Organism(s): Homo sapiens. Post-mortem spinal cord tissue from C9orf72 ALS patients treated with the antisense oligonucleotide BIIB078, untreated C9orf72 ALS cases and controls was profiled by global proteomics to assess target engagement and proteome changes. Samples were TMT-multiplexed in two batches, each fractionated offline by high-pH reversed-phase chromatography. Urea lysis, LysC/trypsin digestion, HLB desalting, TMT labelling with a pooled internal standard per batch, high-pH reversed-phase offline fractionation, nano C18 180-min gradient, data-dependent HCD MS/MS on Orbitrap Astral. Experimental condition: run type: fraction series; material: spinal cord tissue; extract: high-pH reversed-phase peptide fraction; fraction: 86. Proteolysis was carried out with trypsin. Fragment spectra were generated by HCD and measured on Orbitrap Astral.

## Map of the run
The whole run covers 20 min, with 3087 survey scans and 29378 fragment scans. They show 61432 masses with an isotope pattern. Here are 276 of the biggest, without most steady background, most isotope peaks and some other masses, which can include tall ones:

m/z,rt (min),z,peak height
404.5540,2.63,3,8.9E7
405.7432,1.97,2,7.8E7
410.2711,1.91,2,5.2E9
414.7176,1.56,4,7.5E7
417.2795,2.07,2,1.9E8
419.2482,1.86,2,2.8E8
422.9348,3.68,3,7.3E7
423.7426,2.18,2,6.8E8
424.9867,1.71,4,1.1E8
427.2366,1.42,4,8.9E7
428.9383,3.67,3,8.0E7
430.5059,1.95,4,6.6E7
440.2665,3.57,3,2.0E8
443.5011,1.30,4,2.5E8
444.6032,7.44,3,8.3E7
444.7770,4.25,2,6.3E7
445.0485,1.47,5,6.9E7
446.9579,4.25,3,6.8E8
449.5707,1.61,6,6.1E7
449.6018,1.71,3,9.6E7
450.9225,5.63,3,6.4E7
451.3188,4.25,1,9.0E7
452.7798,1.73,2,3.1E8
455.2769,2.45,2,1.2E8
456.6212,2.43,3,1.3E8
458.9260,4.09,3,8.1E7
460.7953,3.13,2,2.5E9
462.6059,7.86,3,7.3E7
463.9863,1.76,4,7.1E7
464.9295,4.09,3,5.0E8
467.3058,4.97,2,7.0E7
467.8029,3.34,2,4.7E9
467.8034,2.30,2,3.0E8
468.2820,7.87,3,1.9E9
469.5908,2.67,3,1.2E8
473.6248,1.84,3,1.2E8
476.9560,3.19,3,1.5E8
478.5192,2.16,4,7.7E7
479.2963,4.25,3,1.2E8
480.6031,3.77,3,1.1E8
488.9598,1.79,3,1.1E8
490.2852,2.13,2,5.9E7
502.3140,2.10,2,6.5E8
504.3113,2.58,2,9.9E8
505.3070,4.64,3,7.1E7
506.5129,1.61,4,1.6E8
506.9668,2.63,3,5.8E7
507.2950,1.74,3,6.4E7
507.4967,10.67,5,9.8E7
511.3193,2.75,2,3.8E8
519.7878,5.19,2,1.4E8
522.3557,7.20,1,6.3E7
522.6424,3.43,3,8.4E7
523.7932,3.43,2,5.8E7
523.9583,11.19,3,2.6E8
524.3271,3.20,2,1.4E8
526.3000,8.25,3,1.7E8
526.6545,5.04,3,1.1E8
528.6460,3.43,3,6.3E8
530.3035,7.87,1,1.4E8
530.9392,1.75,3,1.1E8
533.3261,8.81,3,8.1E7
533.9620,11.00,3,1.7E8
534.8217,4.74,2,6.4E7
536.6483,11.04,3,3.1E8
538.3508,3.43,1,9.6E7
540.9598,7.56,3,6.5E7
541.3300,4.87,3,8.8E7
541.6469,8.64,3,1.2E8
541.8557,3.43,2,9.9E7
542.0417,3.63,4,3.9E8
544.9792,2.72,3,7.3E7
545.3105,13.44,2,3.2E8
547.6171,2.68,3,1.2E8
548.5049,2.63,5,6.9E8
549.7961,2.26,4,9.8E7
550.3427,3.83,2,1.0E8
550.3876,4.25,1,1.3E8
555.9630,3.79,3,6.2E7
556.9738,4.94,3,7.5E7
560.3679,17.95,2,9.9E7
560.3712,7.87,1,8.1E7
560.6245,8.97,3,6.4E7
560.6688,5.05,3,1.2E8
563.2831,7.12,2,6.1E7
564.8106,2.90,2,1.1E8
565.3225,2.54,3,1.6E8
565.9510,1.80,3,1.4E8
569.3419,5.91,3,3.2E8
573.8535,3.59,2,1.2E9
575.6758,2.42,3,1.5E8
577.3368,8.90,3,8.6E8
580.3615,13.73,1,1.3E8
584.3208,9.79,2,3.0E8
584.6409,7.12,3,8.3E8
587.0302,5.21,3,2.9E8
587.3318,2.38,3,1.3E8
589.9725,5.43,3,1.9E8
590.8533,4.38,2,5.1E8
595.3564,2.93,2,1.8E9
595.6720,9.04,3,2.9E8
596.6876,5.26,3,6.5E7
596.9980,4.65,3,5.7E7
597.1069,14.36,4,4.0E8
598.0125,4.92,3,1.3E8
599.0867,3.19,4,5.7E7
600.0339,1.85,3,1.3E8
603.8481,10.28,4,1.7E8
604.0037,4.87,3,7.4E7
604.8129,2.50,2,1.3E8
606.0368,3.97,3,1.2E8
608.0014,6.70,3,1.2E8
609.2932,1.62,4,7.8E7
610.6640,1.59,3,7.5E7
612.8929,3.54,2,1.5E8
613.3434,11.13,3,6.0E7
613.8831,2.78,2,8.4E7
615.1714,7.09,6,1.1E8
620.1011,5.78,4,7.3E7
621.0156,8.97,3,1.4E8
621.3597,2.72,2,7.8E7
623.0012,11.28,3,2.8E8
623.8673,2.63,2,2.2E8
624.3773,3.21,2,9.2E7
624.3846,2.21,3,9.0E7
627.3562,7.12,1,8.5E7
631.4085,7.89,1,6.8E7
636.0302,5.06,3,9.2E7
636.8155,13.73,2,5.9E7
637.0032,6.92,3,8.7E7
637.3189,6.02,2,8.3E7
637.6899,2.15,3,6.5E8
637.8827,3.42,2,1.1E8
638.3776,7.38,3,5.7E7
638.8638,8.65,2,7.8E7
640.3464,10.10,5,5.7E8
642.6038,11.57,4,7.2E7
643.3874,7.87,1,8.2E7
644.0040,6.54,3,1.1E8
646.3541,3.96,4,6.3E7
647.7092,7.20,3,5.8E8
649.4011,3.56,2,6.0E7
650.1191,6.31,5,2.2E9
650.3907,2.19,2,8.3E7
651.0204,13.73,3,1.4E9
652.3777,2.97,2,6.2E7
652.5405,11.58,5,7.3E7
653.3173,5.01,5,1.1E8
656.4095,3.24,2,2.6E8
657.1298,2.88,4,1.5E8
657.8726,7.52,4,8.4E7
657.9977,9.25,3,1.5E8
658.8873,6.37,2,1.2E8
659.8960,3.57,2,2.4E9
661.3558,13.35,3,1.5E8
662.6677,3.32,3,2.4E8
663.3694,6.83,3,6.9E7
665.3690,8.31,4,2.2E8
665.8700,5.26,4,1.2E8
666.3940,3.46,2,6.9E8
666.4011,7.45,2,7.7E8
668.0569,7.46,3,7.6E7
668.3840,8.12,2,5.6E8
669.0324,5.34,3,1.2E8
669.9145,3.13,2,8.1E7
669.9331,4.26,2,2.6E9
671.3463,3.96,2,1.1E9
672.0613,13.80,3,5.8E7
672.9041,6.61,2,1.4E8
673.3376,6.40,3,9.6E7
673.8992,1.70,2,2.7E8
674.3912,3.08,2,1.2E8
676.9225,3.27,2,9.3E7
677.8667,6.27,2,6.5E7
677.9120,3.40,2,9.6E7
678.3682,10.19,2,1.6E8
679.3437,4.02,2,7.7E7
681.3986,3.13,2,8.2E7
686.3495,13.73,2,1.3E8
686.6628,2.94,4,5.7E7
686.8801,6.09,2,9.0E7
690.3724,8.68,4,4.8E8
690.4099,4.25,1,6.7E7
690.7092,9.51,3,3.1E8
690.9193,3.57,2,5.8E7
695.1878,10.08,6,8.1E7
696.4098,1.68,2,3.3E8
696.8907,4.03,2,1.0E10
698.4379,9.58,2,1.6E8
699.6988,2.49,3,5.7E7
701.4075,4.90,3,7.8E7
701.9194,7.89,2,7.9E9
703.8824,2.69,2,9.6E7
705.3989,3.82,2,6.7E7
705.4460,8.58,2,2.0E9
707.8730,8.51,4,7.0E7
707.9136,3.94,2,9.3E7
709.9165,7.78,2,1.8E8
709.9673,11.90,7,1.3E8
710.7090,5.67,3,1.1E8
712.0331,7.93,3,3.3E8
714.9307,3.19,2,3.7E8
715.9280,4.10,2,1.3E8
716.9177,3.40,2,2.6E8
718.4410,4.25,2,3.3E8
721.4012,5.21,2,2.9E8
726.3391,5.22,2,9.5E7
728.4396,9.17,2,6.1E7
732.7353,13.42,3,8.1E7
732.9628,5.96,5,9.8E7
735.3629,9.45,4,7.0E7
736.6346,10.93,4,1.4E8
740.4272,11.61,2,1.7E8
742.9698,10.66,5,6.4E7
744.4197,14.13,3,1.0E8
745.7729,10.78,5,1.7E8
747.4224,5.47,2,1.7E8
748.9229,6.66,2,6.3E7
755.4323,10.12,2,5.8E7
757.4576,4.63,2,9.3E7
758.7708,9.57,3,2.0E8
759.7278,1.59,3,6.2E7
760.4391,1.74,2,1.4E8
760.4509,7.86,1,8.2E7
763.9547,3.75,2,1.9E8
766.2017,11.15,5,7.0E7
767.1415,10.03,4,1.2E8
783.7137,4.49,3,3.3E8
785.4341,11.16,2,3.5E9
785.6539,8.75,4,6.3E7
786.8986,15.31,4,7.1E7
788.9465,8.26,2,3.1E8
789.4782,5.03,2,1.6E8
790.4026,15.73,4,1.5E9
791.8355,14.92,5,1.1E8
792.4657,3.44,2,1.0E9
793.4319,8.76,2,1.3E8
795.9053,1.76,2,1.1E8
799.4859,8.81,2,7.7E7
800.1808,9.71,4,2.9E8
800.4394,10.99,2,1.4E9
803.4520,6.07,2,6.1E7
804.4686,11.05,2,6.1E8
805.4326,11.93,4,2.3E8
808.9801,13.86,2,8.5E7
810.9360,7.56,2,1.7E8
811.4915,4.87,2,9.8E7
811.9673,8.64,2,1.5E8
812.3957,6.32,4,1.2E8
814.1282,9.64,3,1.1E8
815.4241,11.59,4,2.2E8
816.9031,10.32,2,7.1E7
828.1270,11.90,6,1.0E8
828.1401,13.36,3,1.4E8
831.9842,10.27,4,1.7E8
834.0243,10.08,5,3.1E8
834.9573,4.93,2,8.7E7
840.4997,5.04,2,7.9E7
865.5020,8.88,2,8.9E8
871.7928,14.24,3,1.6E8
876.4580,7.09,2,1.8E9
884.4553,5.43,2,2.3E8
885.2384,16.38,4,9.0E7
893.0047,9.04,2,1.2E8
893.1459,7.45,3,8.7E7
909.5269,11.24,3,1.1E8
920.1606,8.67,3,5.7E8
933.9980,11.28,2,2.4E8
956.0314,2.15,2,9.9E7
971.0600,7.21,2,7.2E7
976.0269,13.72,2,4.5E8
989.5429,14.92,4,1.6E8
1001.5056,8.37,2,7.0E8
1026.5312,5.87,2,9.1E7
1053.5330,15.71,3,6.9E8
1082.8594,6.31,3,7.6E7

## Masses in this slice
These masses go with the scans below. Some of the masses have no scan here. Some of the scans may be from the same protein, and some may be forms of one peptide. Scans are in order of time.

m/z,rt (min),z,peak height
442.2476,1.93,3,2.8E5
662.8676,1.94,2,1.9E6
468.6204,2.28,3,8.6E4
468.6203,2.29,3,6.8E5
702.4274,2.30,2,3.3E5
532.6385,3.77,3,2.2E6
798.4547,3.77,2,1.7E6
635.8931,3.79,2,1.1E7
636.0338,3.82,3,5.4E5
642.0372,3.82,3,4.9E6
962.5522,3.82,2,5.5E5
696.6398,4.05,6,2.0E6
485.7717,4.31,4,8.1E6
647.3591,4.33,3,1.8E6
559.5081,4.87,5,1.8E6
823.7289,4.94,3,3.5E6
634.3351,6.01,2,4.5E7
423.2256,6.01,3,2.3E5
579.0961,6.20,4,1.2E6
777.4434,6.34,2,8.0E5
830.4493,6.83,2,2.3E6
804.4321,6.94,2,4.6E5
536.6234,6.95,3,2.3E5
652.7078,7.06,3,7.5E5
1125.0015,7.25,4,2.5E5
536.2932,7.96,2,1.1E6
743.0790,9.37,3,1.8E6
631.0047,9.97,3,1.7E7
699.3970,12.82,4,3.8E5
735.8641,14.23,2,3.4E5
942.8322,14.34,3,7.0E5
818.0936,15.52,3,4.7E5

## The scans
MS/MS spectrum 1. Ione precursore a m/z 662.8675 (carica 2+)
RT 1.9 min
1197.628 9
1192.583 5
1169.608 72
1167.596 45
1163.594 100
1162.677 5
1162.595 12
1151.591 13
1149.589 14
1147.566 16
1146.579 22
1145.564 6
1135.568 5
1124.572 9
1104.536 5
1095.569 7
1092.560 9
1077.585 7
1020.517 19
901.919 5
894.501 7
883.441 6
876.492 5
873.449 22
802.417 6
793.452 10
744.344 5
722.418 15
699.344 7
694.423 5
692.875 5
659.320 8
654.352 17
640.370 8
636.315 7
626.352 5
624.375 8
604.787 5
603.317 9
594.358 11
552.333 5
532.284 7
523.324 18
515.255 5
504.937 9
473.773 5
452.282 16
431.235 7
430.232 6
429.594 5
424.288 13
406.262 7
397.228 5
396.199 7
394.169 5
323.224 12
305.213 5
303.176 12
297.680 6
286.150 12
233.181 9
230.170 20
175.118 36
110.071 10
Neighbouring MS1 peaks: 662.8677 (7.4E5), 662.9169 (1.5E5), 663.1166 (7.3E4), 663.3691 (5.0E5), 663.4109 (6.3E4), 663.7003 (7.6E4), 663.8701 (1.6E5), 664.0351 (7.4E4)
Sequence: [+304.2071]-FAAQATQQR (confident, 99%)
From: Copine-2 (CPNE2, Q96FN4)
Assigned peaks: 175.118 y1; 286.150 y2-NH3; 303.176 y2; 305.213 intact tag; 424.288 a1; 431.235 y3; 452.282 b1; 515.255 y4-NH3; 523.324 b2; 532.284 y4; 594.358 b3; 603.317 y5; 654.352 prec-NH3^2+; 694.423 a4; 722.418 b4; 793.452 b5; 802.417 y7; 873.449 y8; 876.492 b6-H2O; 894.501 b6

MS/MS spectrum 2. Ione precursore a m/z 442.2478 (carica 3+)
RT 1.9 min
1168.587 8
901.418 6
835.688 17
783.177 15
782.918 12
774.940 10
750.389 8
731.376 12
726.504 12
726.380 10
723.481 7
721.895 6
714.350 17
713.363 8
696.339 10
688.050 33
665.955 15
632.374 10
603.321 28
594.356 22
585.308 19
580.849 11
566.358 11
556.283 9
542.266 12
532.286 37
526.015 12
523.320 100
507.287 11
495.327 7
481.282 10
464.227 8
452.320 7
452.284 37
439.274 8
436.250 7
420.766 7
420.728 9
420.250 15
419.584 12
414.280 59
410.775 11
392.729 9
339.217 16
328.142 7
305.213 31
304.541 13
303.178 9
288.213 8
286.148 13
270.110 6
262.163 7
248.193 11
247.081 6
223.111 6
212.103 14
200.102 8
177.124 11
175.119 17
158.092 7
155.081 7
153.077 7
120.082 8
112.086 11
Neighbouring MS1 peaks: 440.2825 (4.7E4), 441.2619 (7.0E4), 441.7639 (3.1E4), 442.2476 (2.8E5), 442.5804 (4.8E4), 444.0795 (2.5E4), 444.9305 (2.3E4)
Same neutral mass as scan 1, at another charge and at about the same time. Recurring here: that scan's b1, b2, b3, y1, y2, y4 and y5.
Sequence: [+304.2071]-FAAQATQQR (confident, 99%)
From: Copine-2 (CPNE2, Q96FN4)
Assigned peaks: 112.086 imm. R-NH3; 120.082 imm. F; 158.092 y1-NH3; 175.119 y1; 286.148 y2-NH3; 303.178 y2; 305.213 intact tag; 452.284 b1; 495.327 a2; 523.320 b2; 532.286 y4; 566.358 a3; 585.308 y5-H2O; 594.356 b3; 603.321 y5; 713.363 y6-H2O; 714.350 y6-NH3; 731.376 y6

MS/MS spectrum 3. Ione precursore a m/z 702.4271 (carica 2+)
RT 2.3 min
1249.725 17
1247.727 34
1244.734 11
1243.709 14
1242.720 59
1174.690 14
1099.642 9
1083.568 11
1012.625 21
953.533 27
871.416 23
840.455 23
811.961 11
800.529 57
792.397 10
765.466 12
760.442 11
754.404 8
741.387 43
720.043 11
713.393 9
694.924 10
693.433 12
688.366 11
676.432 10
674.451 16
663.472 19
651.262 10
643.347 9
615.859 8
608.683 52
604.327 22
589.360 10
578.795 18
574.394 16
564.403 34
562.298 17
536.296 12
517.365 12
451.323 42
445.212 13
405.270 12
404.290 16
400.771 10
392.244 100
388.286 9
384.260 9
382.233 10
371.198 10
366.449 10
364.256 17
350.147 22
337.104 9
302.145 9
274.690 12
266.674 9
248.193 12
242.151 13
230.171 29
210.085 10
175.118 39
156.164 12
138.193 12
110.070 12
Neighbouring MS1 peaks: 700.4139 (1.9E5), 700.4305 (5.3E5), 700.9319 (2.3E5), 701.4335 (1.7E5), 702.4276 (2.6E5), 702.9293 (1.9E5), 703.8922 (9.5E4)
Sequence: [+304.2071]-SPDHVLK[+304.2071] (probable, 95%)
From: Microtubule-actin cross-linking factor 1, isoforms 1/2/3/4/5 (MACF1, Q9UPN3)
Assigned peaks: 110.070 imm. H; 350.147 int. PDH; 364.256 a1; 371.198 b4^2+; 392.244 b1; 400.771 y4^2+; 451.323 y1; 562.298 int. PDHVL; 564.403 y2; 604.327 b3; 663.472 y3; 693.433 prec-H2O^2+; 713.393 a4; 741.387 b4; 800.529 y4; 840.455 b5; 953.533 b6; 1012.625 y6

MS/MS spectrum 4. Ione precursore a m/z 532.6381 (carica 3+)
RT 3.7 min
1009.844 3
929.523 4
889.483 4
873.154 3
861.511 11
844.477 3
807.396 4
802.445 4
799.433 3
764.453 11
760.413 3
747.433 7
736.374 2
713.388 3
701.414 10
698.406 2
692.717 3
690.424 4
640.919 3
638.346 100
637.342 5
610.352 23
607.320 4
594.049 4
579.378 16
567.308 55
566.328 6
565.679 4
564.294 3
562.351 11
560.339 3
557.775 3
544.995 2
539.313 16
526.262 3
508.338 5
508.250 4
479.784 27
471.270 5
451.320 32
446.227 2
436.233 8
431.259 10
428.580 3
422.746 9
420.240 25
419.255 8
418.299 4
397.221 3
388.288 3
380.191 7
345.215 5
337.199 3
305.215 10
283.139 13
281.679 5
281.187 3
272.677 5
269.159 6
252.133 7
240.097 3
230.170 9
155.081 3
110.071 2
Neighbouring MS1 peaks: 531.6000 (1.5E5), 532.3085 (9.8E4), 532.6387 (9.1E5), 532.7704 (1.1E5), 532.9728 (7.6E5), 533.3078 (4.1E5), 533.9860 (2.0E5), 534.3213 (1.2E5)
Sequence: [+304.2071]-DFAPPGQQK[+304.2071] (confident, 99%)
From: Voltage-gated monoatomic cation channel TMEM109 (TMEM109, Q9BVC6)
Assigned peaks: 155.081 int. PG; 252.133 int. PPG; 281.679 y2-NH3^2+; 283.139 int. PGQ; 305.215 intact tag; 380.191 int. PPGQ; 420.240 b1; 422.746 y5-NH3^2+; 431.259 y5^2+; 451.320 y1; 471.270 y6-NH3^2+; 479.784 y6^2+; 508.250 int. PPGQQ; 539.313 a2; 562.351 y2-NH3; 567.308 b2; 579.378 y2; 610.352 a3; 638.346 b3; 747.433 y4-NH3; 764.453 y4; 844.477 y5-NH3; 861.511 y5

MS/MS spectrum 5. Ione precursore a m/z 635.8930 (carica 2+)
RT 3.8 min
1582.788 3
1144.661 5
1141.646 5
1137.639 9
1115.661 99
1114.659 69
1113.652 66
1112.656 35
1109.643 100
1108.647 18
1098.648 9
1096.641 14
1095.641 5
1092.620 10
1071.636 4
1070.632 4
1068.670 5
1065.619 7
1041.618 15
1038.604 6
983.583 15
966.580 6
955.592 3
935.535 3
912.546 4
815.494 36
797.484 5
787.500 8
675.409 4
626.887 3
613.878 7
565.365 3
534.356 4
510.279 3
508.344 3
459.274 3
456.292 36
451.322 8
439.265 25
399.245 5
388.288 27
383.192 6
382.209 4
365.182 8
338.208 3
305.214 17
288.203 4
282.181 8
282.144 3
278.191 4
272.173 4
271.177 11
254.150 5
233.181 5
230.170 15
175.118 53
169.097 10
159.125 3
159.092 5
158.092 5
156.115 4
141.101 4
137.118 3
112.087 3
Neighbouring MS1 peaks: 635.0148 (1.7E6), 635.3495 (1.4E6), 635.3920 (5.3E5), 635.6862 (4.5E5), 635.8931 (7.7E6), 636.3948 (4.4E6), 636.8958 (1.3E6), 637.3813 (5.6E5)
Sequence: [+304.2071]-APQPRQIR selected as M+1 (possible, 40%); [+304.2071]-AIAPTPGALR (unlikely, 5%)
Different peptides fit this precursor.
Assigned peaks under the best match: 112.087 imm. R-NH3; 158.092 y1-NH3; 175.118 y1; 271.177 y2-NH3; 288.203 y2; 305.214 intact tag; 399.245 y6^2+; 626.887 prec-NH3^2+; 797.484 y6; 1095.641 b7; 1096.641 b7 iso1

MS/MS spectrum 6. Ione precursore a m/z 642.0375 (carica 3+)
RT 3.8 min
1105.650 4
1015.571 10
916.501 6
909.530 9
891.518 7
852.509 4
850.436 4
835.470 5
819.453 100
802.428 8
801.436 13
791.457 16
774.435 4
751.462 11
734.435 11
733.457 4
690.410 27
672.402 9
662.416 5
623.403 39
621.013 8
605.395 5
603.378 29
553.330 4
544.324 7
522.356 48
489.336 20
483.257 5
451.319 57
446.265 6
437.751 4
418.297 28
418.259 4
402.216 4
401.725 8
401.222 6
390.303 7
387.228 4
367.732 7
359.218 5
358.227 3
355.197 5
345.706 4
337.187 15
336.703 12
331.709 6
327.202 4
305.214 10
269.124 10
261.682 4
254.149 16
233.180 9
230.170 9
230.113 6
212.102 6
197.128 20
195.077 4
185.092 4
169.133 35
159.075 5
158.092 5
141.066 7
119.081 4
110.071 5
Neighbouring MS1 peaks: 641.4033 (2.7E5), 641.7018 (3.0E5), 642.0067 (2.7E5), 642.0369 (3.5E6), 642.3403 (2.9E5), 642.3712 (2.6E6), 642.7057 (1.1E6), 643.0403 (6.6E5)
Sequence: [+304.2071]-LANSEPVGTQTAK[+304.2071] (confident, 99%)
From: Microtubule-actin cross-linking factor 1, isoforms 1/2/3/4/5 (MACF1, Q9UPN3)
Assigned peaks: 141.066 int. GT-H2O; 159.075 int. GT; 169.133 int. PV-CO; 197.128 int. PV; 212.102 int. TQ-H2O; 230.113 int. TQ; 254.149 int. PVG; 261.682 y2^2+; 305.214 intact tag; 355.197 int. PVGT; 390.303 a1; 418.297 b1; 446.265 y6-H2O^2+; 451.319 y1; 483.257 int. PVGTQ; 489.336 b2; 522.356 y2; 544.324 y8-H2O^2+; 553.330 y8^2+; 603.378 b3; 605.395 y3-H2O; 623.403 y3; 662.416 a4; 672.402 b4-H2O; 690.410 b4; 733.457 y4-H2O; 734.435 y4-NH3; 751.462 y4; 791.457 a5; 801.436 b5-H2O; 802.428 b5-NH3; 819.453 b5; 852.509 y5; 891.518 y6-H2O; 909.530 y6; 916.501 b6; 1015.571 b7; 1105.650 y8

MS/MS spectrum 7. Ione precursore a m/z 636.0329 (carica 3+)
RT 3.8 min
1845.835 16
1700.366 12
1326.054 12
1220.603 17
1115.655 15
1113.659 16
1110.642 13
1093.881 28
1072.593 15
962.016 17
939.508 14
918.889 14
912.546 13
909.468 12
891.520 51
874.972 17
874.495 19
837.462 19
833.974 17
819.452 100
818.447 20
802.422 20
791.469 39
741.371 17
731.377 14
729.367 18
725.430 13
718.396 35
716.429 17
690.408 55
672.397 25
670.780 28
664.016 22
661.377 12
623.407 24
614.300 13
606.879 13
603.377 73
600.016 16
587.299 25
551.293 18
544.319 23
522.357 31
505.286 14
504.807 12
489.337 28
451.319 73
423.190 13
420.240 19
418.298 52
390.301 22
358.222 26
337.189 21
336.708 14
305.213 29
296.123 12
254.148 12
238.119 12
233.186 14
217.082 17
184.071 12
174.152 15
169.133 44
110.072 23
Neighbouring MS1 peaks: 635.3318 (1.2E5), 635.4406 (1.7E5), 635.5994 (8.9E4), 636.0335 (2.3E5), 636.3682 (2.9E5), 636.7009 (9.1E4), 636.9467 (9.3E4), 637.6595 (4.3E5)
Against scan 6, this peptide measures about 18.01 Da lighter. Shared peaks include that scan's b1, b2, b3, b4, b5, y1, y2 and y3. Moved by the same mass, divided by the ion's charge: that scan's y6 to 891.520, y8^2+ to 544.319.
Sequence: [+304.2071]-LANSEPVGT[-18.0106]QTAK[+304.2071] (possible, 55%); [+304.2071]-LANSEPVGTQT[-18.0106]AK[+304.2071] (unlikely, 20%)
The fragments leave the site open.
From: Microtubule-actin cross-linking factor 1, isoforms 1/2/3/4/5 (MACF1, Q9UPN3), if the peptide is right
Assigned peaks under the best match: 217.082 int. SE; 254.148 int. PVG; 305.213 intact tag; 337.189 int. PVGT[-18.0106]; 390.301 a1; 418.298 b1; 451.319 y1; 489.337 b2; 522.357 y2; 544.319 y8^2+; 603.377 b3; 623.407 y3; 672.397 b4-H2O; 690.408 b4; 802.422 b5-NH3; 819.452 b5; 874.495 y6-NH3; 891.520 y6; 1072.593 b8

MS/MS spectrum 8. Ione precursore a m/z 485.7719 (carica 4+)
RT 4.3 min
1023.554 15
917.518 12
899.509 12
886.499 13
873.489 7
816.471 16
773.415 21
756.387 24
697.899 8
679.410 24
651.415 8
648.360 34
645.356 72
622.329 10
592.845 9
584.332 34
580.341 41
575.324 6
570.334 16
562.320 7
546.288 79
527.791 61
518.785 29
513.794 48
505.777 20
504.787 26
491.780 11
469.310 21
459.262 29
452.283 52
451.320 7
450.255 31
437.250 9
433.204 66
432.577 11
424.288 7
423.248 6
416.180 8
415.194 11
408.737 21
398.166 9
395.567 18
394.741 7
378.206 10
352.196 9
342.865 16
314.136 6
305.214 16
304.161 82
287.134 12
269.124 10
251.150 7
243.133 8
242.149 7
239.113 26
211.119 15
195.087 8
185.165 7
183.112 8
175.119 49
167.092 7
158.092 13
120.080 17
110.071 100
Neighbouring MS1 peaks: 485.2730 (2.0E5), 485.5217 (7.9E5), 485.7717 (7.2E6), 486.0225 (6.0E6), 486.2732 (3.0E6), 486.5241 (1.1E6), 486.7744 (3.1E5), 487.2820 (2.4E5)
Sequence: [+304.2071]-FQVHTHLQVIEER (confident, 99%)
From: Amyloid beta precursor like protein 1 (APLP1, P51693)
Assigned peaks: 110.071 imm. H; 120.080 imm. F; 158.092 y1-NH3; 175.119 y1; 211.119 int. HT-CO; 239.113 int. HT; 242.149 int. LQ; 243.133 int. IE; 251.150 int. HL; 287.134 y2-NH3; 304.161 y2; 305.214 intact tag; 352.196 b6^3+; 378.206 y6-H2O^2+; 408.737 b4^2+; 415.194 y3-H2O; 416.180 y3-NH3; 424.288 a1; 432.577 b8^3+; 433.204 y3; 450.255 b5-H2O^2+; 452.283 b1; 459.262 b5^2+; 518.785 b6-H2O^2+; 527.791 b6^2+; 546.288 y4; 575.324 b7-H2O^2+; 580.341 b2; 584.332 b7^2+; 622.329 y10-H2O^2+; 645.356 y5; 648.360 b8^2+; 651.415 a3; 679.410 b3; 697.899 b9^2+; 756.387 y6-NH3; 773.415 y6; 816.471 b4; 886.499 y7; 899.509 b5-H2O; 917.518 b5; 1023.554 y8

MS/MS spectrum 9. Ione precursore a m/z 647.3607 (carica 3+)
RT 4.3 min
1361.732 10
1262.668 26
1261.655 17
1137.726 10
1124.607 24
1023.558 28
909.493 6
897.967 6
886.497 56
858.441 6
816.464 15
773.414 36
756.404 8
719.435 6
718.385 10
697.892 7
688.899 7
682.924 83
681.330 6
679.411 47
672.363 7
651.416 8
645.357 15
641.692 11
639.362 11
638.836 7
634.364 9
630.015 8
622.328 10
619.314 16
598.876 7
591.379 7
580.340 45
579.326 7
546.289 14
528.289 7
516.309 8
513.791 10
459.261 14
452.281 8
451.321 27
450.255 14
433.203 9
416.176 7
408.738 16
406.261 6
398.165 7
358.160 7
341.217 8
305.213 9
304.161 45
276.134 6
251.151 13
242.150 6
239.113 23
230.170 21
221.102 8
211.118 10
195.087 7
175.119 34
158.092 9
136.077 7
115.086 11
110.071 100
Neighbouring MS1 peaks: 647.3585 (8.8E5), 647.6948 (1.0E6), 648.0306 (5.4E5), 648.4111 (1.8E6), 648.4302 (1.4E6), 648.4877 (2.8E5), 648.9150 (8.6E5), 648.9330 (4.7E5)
Same neutral mass as scan 8, in a different charge state and at about the same time. Recurring here: scan 8's y1, y2, y3, y4, y5, y6, y7 and y8.
Sequence: [+304.2071]-FQVHTHLQVIEER (confident, 99%)
From: Amyloid beta precursor like protein 1 (APLP1, P51693)
Assigned peaks: 110.071 imm. H; 158.092 y1-NH3; 175.119 y1; 211.118 int. HT-CO; 221.102 int. HT-H2O; 239.113 int. HT; 242.150 int. LQ; 251.151 int. HL; 304.161 y2; 305.213 intact tag; 341.217 int. LQV; 408.738 b4^2+; 416.176 y3-NH3; 433.203 y3; 450.255 b5-H2O^2+; 452.281 b1; 459.261 b5^2+; 546.289 y4; 580.340 b2; 622.328 y10-H2O^2+; 639.362 b8-H2O^2+; 641.692 prec-NH3^3+; 645.357 y5; 651.416 a3; 672.363 y11-NH3^2+; 679.411 b3; 688.899 b9-H2O^2+; 697.892 b9^2+; 773.414 y6; 816.464 b4; 886.497 y7; 1023.558 y8; 1124.607 y9; 1261.655 y10; 1262.668 y10 iso1

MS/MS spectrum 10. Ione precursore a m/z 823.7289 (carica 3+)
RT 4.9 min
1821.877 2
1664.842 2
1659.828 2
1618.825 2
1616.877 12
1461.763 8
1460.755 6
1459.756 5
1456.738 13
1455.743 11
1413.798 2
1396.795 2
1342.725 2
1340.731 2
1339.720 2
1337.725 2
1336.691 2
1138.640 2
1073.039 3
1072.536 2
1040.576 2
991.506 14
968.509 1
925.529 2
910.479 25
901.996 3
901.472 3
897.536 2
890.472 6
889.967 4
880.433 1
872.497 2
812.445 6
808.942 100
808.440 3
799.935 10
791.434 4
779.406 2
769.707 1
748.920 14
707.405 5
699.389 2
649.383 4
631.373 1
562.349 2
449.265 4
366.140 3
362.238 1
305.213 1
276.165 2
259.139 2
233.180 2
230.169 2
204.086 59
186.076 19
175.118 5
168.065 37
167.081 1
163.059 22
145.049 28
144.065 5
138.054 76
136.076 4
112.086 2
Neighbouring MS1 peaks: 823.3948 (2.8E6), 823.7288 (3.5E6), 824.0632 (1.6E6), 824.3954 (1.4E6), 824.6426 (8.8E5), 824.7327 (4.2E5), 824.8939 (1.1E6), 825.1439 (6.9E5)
Sequence: [+304.2071]-GSLSYLN[+1054.3700]VTR selected as M+1 (probable, 90%)
From: Cathepsin D (CTSD, P07339)
Assigned peaks: 112.086 imm. R-NH3; 136.076 imm. Y; 138.054 HexNAc fragment oxonium; 144.065 HexNAc fragment oxonium; 168.065 HexNAc-2H2O oxonium; 175.118 y1; 186.076 HexNAc-H2O oxonium; 204.086 HexNAc oxonium; 259.139 y2-NH3; 276.165 y2; 305.213 intact tag; 362.238 b1; 366.140 HexHexNAc oxonium; 449.265 b2; 562.349 b3; 631.373 b4-H2O; 649.383 b4; 707.405 Y0^2+; 808.942 Y1^2+; 812.445 b5; 897.536 a6; 910.479 Y2^2+; 925.529 b6; 991.506 Y3^2+; 1072.536 Y4^2+; 1073.039 Y4^2+ iso1; 1138.640 b8; 1413.798 Y0; 1616.877 Y1

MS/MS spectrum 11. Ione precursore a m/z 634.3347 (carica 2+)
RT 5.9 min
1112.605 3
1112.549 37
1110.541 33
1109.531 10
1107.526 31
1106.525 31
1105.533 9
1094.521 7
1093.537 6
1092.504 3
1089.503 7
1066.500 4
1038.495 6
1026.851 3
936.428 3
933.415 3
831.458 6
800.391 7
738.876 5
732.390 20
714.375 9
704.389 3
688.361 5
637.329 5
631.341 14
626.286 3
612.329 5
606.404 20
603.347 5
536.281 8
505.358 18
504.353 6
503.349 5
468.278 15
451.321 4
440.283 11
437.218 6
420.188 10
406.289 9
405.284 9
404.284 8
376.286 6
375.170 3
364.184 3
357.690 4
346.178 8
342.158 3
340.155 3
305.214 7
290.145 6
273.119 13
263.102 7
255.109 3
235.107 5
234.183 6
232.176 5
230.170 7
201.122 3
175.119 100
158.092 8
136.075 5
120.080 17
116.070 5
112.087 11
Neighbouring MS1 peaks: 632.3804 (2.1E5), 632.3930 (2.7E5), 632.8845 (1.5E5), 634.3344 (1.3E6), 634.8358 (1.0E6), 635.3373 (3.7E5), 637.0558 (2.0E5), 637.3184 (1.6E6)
Sequence: [+304.2071]-YYTVFDR (confident, 99%)
From: Cathepsin D (CTSD, P07339)
Assigned peaks: 112.087 imm. R-NH3; 120.080 imm. F; 136.075 imm. Y; 158.092 y1-NH3; 175.119 y1; 201.122 int. TV; 235.107 int. FD-CO; 263.102 int. FD; 273.119 y2-NH3; 290.145 y2; 305.214 intact tag; 346.178 int. YTV-H2O; 364.184 int. YTV; 420.188 y3-NH3; 437.218 y3; 440.283 a1; 468.278 b1; 536.281 y4; 603.347 a2; 631.341 b2; 637.329 y5; 704.389 a3; 714.375 b3-H2O; 732.390 b3; 800.391 y6; 831.458 b4; 1093.537 b6

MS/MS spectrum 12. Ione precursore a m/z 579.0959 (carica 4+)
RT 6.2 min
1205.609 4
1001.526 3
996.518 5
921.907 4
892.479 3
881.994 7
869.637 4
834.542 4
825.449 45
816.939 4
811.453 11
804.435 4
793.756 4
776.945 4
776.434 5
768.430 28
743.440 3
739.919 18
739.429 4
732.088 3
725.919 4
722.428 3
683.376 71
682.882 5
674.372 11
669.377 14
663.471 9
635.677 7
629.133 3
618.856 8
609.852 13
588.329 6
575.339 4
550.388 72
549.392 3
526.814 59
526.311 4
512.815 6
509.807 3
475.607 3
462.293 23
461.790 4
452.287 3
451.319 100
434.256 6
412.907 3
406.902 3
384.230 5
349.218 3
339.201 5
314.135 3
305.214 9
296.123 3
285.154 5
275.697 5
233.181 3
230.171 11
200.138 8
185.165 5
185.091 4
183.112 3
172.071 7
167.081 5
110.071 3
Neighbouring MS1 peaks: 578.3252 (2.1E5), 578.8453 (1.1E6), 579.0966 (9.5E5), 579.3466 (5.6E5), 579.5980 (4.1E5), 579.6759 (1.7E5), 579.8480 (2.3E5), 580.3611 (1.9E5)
Sequence: [+304.2071]-EGK[+304.2071]EPSEIGNLVK[+304.2071] selected as M+1 (confident, 99%)
From: Microtubule-actin cross-linking factor 1, isoforms 1/2/3/4/5 (MACF1, Q9UPN3)
Assigned peaks: 167.081 int. PS-H2O; 172.071 int. GN; 185.091 int. PS; 275.697 y2^2+; 285.154 int. IGN; 296.123 int. EPS-H2O; 305.214 intact tag; 314.135 int. EPS; 434.256 b1; 451.319 y1; 462.293 b3^2+; 526.814 b4^2+; 550.388 y2; 575.339 b5^2+; 609.852 b6-H2O^2+; 618.856 b6^2+; 663.471 y3; 674.372 b7-H2O^2+; 683.376 b7^2+; 739.919 b8^2+; 768.430 b9^2+; 816.939 b10-NH3^2+; 825.449 b10^2+; 834.542 y5; 881.994 b11^2+

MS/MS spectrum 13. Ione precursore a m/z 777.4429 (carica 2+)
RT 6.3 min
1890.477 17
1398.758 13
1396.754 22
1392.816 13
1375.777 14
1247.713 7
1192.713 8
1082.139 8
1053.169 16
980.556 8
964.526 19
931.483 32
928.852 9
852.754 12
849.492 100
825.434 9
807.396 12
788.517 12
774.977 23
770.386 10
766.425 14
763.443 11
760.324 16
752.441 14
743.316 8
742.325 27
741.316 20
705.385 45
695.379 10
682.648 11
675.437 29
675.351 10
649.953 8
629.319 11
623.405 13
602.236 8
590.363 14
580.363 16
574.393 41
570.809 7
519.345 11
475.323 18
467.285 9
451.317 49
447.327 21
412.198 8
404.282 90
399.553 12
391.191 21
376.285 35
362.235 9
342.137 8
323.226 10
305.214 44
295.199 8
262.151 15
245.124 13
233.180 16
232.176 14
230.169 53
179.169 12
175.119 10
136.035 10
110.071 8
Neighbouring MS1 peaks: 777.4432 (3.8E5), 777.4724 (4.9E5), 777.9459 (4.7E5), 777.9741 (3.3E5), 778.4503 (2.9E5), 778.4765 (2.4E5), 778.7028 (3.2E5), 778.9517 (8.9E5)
Sequence: [+304.2071]-VWDPEATK[+304.2071] (confident, 99%)
From: Dihydropyrimidinase-related protein 5 (DPYSL5, Q9BPU6)
Assigned peaks: 305.214 intact tag; 376.285 a1; 404.282 b1; 451.317 y1; 590.363 b2; 623.405 y3; 705.385 b3; 752.441 y4; 849.492 y5; 931.483 b5; 964.526 y6

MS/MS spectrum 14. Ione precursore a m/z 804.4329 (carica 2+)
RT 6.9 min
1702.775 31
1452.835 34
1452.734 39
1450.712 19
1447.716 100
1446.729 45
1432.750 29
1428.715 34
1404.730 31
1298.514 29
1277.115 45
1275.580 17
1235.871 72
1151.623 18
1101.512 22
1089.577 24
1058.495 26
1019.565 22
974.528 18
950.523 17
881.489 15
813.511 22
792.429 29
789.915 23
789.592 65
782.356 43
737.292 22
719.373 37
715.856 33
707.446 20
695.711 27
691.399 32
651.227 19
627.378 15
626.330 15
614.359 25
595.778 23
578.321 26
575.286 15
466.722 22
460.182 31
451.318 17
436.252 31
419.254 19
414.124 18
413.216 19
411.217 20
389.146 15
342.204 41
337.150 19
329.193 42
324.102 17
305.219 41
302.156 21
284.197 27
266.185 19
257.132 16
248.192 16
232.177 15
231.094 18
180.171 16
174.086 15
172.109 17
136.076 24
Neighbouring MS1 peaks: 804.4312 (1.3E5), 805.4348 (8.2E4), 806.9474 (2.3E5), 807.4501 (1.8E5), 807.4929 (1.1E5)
Sequence: [+304.2071]-MGC[+57.0215]EIVIATPGR (probable, 90%)
From: Probable ATP-dependent RNA helicase DDX23 (DDX23, Q9BUQ8)
Assigned peaks: 329.193 y3; 413.216 y4-NH3; 436.252 b1; 614.359 y6; 782.356 b4; 1089.577 b7-H2O

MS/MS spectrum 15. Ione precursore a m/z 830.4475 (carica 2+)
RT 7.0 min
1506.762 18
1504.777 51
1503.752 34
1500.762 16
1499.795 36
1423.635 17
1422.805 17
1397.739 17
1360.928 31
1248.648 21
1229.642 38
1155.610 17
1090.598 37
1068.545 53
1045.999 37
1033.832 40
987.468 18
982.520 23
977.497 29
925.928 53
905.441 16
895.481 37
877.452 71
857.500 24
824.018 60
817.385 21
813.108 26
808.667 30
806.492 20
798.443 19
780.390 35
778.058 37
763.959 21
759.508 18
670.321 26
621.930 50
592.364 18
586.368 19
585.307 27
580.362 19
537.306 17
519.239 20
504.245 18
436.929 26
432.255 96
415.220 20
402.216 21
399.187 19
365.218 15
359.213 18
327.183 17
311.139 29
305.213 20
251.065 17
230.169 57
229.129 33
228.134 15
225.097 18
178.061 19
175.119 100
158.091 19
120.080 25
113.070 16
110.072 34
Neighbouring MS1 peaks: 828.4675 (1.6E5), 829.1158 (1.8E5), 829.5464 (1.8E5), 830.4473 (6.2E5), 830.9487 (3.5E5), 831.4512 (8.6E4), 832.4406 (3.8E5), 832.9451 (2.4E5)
Sequence: [+304.2071]-STVSSFSLDSVAR (possible, 50%)
From: ATP-binding cassette sub-family A member 2 (ABCA2, Q9BZC7), if the peptide is right
Assigned peaks: 120.080 imm. F; 158.091 y1-NH3; 175.119 y1; 229.129 y2-NH3; 305.213 intact tag; 415.220 int. LDSV; 432.255 y4; 592.364 b3; 877.452 y8-NH3; 895.481 b6-H2O; 982.520 b7-H2O; 1068.545 y10

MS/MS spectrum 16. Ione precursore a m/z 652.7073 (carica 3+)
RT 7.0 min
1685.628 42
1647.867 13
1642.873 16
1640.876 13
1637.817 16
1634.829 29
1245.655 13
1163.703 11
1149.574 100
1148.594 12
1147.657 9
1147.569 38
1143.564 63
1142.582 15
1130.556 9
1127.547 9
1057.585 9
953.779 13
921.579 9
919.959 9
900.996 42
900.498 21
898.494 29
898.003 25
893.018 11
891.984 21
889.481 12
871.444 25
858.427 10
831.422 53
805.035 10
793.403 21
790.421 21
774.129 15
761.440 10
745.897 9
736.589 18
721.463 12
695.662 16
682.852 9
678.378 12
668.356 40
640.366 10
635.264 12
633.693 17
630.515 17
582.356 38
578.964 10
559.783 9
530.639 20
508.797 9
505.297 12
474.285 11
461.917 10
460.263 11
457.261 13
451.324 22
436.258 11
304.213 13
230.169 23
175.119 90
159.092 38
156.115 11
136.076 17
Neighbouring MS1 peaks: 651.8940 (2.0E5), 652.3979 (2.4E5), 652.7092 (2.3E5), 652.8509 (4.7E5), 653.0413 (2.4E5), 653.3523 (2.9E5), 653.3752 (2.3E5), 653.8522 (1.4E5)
Sequence: [+304.2071]-MIEDLELSNK[+304.2071]R (confident, 99%)
From: ATP-binding cassette sub-family A member 2 (ABCA2, Q9BZC7)
Assigned peaks: 175.119 y1; 304.213 y2^2+; 436.258 b1; 582.356 y7^2+; 678.378 b3; 721.463 y3; 793.403 b4; 921.579 y5; 1163.703 y7

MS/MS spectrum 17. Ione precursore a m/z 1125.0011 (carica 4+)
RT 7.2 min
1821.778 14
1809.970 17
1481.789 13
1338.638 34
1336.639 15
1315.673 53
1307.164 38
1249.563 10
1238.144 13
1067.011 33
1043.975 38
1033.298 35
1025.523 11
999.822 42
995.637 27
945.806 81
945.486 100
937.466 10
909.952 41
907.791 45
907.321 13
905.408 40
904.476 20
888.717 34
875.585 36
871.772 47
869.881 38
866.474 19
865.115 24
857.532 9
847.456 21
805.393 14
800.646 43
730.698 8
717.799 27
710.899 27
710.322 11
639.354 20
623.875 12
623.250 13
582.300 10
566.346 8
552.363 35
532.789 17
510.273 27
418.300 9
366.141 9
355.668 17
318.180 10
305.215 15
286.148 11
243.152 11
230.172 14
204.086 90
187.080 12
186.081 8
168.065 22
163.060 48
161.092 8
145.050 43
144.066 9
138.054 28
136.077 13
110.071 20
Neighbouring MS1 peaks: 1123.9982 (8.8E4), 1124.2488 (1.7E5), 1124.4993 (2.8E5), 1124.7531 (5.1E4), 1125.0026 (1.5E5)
Sequence: unknown

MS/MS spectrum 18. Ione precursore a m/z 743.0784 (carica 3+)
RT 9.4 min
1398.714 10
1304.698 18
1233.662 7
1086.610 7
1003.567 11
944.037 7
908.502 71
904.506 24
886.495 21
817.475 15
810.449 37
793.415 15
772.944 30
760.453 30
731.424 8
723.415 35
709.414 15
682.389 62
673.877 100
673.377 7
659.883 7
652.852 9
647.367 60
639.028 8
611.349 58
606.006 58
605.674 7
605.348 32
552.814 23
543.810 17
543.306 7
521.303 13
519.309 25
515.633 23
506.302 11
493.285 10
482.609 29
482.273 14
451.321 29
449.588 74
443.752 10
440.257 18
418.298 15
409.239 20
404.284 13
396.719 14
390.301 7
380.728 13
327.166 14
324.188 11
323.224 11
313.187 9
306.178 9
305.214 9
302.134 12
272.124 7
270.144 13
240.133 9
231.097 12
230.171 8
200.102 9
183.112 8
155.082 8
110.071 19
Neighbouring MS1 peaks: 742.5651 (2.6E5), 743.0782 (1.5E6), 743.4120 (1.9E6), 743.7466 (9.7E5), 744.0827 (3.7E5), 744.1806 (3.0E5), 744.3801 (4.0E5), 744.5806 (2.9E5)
Sequence: [+304.2071]-VN[+0.9840]QIGSVTEAIQAC[+57.0215]K[+304.2071] (confident, 99%)
From: Gamma-enolase (ENO2, P09104)
Assigned peaks: 302.134 int. TEA; 305.214 intact tag; 306.178 y2^2+; 313.187 int. AIQ; 404.284 b1; 451.321 y1; 519.309 b2; 611.349 y2; 647.367 b3; 682.389 y3; 760.453 b4; 793.415 y4-NH3; 810.449 y4; 817.475 b5; 886.495 b6-H2O; 904.506 b6; 1003.567 b7; 1086.610 b8-H2O; 1233.662 b9; 1304.698 b10

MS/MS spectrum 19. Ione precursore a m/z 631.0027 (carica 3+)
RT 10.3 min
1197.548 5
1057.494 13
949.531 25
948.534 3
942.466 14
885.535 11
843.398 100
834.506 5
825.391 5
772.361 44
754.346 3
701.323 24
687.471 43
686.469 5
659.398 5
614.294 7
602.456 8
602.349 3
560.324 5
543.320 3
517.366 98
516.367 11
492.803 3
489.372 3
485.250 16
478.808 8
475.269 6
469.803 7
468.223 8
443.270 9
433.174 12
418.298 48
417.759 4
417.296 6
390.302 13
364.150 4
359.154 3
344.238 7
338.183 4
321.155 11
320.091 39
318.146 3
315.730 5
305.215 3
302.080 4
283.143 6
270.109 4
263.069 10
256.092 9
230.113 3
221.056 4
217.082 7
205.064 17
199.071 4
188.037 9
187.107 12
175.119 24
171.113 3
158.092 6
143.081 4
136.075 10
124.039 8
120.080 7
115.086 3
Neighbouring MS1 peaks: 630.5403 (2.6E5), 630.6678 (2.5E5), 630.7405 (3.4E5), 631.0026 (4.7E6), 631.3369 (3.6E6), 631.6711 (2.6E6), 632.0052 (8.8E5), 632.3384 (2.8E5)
Sequence: [+304.2071]-IVIGM[+15.9949]DVAASEFYR (confident, 99%)
From: Gamma-enolase (ENO2, P09104)
Assigned peaks: 115.086 int. AA-CO; 120.080 imm. F; 136.075 imm. Y; 143.081 int. AA; 158.092 y1-NH3; 171.113 int. IG; 175.119 y1; 199.071 int. SE-H2O; 205.064 int. GM[+15.9949]; 217.082 int. SE; 230.113 int. AAS; 263.069 int. M[+15.9949]D; 305.215 intact tag; 318.146 int. IGM[+15.9949]; 320.091 int. GM[+15.9949]D; 321.155 y2-NH3; 338.183 y2; 359.154 int. AASE; 364.150 int. SEF; 390.302 a1; 418.298 b1; 433.174 int. IGM[+15.9949]D; 468.223 y3-NH3; 485.250 y3; 489.372 a2; 517.366 b2; 602.456 a3; 614.294 y4; 687.471 b4; 701.323 y5; 754.346 y6-H2O; 772.361 y6; 825.391 y7-H2O; 834.506 b5; 843.398 y7; 885.535 b6-CH4SO; 942.466 y8; 949.531 b6; 1057.494 y9; 1197.548 y11-CH4SO

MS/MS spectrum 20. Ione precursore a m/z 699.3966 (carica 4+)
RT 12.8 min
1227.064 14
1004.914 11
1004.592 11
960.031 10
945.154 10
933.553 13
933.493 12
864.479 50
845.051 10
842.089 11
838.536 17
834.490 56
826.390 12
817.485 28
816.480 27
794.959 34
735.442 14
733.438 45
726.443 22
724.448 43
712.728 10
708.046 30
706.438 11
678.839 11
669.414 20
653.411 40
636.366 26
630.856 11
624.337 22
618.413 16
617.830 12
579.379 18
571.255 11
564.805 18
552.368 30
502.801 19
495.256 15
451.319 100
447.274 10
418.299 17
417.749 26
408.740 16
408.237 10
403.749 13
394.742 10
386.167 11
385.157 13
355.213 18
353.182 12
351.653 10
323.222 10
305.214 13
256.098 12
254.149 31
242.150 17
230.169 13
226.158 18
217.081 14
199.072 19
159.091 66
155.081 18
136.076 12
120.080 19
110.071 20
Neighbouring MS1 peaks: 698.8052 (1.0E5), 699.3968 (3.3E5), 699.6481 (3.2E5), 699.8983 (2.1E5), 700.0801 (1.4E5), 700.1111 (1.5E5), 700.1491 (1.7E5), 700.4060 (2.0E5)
Sequence: [+304.2071]-LLSDTVASDPGVLQEQLATTK[+304.2071] (confident, 99%)
From: Microtubule-actin cross-linking factor 1, isoforms 1/2/3/4/5 (MACF1, Q9UPN3)
Assigned peaks: 254.149 int. PGV; 305.214 intact tag; 386.167 int. QEQ; 418.299 b1; 451.319 y1; 552.368 y2; 618.413 b3; 624.337 int. PGVLQE; 653.411 y3; 706.438 y4-H2O; 724.448 y4; 733.438 b4; 794.959 y12^2+; 816.480 b5-H2O; 817.485 b5-H2O iso1; 834.490 b5; 933.553 b6; 1004.592 b7

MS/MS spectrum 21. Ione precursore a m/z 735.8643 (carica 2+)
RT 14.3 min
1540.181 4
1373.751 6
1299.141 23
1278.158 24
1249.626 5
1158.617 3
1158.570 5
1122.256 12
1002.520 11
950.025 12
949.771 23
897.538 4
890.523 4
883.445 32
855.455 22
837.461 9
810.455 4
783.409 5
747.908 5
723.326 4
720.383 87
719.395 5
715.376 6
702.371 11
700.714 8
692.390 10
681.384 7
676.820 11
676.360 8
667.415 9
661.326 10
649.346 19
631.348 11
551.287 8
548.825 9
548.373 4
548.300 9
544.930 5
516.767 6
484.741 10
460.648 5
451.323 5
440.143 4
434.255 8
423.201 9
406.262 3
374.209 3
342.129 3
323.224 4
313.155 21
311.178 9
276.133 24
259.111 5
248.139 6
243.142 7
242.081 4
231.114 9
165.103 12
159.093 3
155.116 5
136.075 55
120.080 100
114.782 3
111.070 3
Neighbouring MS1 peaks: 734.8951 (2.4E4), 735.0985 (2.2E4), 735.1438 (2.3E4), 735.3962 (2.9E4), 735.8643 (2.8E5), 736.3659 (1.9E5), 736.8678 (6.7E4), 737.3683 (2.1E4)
Sequence: [+304.2071]-ENTAYFQFF (confident, 98%)
From: Microtubule-actin cross-linking factor 1, isoforms 1/2/3/4/5 (MACF1, Q9UPN3)
Assigned peaks: 120.080 imm. F; 136.075 imm. Y; 248.139 int. FQ-CO; 276.133 int. FQ; 313.155 y2; 406.262 a1; 423.201 y3-H2O; 434.255 b1; 548.300 b2; 649.346 b3; 692.390 a4; 702.371 b4-H2O; 720.383 b4; 855.455 a5; 883.445 b5; 1158.570 b7

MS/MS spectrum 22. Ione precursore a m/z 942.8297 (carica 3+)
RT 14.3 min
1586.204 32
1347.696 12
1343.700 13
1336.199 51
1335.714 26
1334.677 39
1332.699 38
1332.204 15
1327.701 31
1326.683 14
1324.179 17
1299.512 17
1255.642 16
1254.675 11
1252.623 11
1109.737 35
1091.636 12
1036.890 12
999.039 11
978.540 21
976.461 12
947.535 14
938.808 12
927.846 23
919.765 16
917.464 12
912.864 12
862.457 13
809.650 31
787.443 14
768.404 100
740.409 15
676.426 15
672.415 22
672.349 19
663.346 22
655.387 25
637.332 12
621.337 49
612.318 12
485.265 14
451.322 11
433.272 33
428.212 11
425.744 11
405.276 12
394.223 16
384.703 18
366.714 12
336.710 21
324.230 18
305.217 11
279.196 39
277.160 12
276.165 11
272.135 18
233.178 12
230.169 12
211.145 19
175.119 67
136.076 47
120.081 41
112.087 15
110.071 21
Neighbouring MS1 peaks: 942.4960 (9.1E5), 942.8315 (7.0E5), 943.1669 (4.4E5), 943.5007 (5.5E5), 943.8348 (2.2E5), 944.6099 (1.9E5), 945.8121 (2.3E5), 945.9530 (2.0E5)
Sequence: [+304.2071]-QMGFPLIYVEAEQVEDDRLLR selected as M+1 (confident, 99%)
From: Puromycin-sensitive aminopeptidase (NPEPPS, P55786)
Assigned peaks: 112.087 imm. R-NH3; 120.081 imm. F; 136.076 imm. Y; 175.119 y1; 211.145 int. PL; 272.135 int. DR; 279.196 y4^2+; 305.217 intact tag; 324.230 int. PLI; 336.710 y5^2+; 394.223 y6^2+; 405.276 a1; 428.212 int. AEQV; 433.272 b1; 621.337 b3; 655.387 y5-NH3; 663.346 y11-H2O^2+; 672.349 y11^2+; 672.415 y5; 740.409 a4; 768.404 b4; 787.443 y6; 978.540 b6; 1091.636 b7; 1254.675 b8; 1255.642 y10-NH3; 1326.683 y11-NH3; 1343.700 y11

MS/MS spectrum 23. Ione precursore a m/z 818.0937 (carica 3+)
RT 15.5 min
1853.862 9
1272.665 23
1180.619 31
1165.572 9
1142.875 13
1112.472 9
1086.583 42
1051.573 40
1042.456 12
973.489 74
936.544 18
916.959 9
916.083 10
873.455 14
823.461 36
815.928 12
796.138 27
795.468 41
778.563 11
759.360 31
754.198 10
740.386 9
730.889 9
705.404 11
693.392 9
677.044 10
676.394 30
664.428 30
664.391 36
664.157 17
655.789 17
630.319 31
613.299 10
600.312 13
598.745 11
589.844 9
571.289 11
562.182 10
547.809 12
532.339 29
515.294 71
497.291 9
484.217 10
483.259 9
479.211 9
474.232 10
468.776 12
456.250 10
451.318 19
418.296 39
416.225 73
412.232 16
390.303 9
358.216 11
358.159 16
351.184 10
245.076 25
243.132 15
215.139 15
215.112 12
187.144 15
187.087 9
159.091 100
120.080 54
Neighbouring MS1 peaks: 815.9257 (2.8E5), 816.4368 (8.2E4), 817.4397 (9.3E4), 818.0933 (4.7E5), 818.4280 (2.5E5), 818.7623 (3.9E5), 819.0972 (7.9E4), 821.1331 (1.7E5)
Sequence: [+304.2071]-LNSGFLDEWLTLEDVPSGR (confident, 99%)
From: Extended synaptotagmin-1 (ESYT1, Q9BSJ8)
Assigned peaks: 120.080 imm. F; 159.091 imm. W; 187.144 int. LT-CO; 215.112 y2-NH3; 215.139 int. LT; 243.132 int. LE; 245.076 int. DE; 358.159 int. LDE; 390.303 a1; 416.225 y4; 418.296 b1; 515.294 y5; 532.339 b2; 613.299 y6-NH3; 630.319 y6; 676.394 b4; 759.360 y7; 795.468 a5; 823.461 b5; 936.544 b6; 973.489 y9; 1051.573 b7; 1086.583 y10; 1180.619 b8; 1272.665 y11

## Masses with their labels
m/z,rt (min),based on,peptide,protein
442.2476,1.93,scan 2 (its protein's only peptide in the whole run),[+304.2071]-FAAQATQQR,CPNE2 (rests on one peptide)
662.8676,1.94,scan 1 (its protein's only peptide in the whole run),[+304.2071]-FAAQATQQR,CPNE2 (rests on one peptide)
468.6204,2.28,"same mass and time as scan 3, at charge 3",[+304.2071]-SPDHVLK[+304.2071],MACF1
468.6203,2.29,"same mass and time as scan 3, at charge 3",[+304.2071]-SPDHVLK[+304.2071],MACF1
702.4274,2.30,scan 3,[+304.2071]-SPDHVLK[+304.2071],MACF1
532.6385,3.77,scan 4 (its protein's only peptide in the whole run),[+304.2071]-DFAPPGQQK[+304.2071],TMEM109 (rests on one peptide)
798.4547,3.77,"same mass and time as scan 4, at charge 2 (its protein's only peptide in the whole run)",[+304.2071]-DFAPPGQQK[+304.2071],TMEM109 (rests on one peptide)
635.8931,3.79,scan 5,[+304.2071]-APQPRQIR selected as M+1 (only a guess),-
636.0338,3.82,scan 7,[+304.2071]-LANSEPVGT[-18.0106]QTAK[+304.2071] (uncertain),"MACF1, if the peptide is right"
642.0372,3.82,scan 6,[+304.2071]-LANSEPVGTQTAK[+304.2071],MACF1
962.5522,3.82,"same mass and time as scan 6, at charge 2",[+304.2071]-LANSEPVGTQTAK[+304.2071],MACF1
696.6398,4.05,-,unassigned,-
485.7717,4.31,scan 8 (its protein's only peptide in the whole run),[+304.2071]-FQVHTHLQVIEER,APLP1 (rests on one peptide)
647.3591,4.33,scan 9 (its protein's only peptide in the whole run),[+304.2071]-FQVHTHLQVIEER,APLP1 (rests on one peptide)
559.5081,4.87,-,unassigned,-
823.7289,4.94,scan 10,[+304.2071]-GSLSYLN[+1054.3700]VTR selected as M+1,CTSD
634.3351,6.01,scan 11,[+304.2071]-YYTVFDR,CTSD
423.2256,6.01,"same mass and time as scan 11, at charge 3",[+304.2071]-YYTVFDR,CTSD
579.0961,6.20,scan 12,[+304.2071]-EGK[+304.2071]EPSEIGNLVK[+304.2071] selected as M+1,MACF1
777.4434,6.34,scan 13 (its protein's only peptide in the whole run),[+304.2071]-VWDPEATK[+304.2071],DPYSL5 (rests on one peptide)
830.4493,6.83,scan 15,[+304.2071]-STVSSFSLDSVAR (uncertain),"ABCA2, if the peptide is right"
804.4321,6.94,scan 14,[+304.2071]-MGC[+57.0215]EIVIATPGR,DDX23
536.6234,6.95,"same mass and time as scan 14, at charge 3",[+304.2071]-MGC[+57.0215]EIVIATPGR,DDX23
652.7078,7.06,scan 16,[+304.2071]-MIEDLELSNK[+304.2071]R,ABCA2
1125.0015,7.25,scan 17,unassigned,-
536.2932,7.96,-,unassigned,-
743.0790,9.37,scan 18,[+304.2071]-VN[+0.9840]QIGSVTEAIQAC[+57.0215]K[+304.2071],ENO2
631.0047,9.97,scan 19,[+304.2071]-IVIGM[+15.9949]DVAASEFYR,ENO2
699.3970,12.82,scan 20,[+304.2071]-LLSDTVASDPGVLQEQLATTK[+304.2071],MACF1
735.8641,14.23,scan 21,[+304.2071]-ENTAYFQFF,MACF1
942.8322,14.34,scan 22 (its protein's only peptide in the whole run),[+304.2071]-QMGFPLIYVEAEQVEDDRLLR selected as M+1,NPEPPS (rests on one peptide)
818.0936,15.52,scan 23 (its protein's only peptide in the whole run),[+304.2071]-LNSGFLDEWLTLEDVPSGR,ESYT1 (rests on one peptide)

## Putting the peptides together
- Scans 3, 6, 12, 20 and 21: 5 peptides of Microtubule-actin cross-linking factor 1, isoforms 1/2/3/4/5 (MACF1, Q9UPN3). These scans cover residues 784-792, 862-868, 3958-3970, 4025-4045 and 5476-5488 of its 7388 residues. Scan 7 may belong here too.
- Scans 10 and 11: 2 peptides of Cathepsin D (CTSD, P07339). These scans cover residues 257-266 and 393-399 of its 412 residues.
- Scans 18 and 19: 2 peptides of Gamma-enolase (ENO2, P09104). These scans cover residues 240-253 and 344-358 of its 434 residues.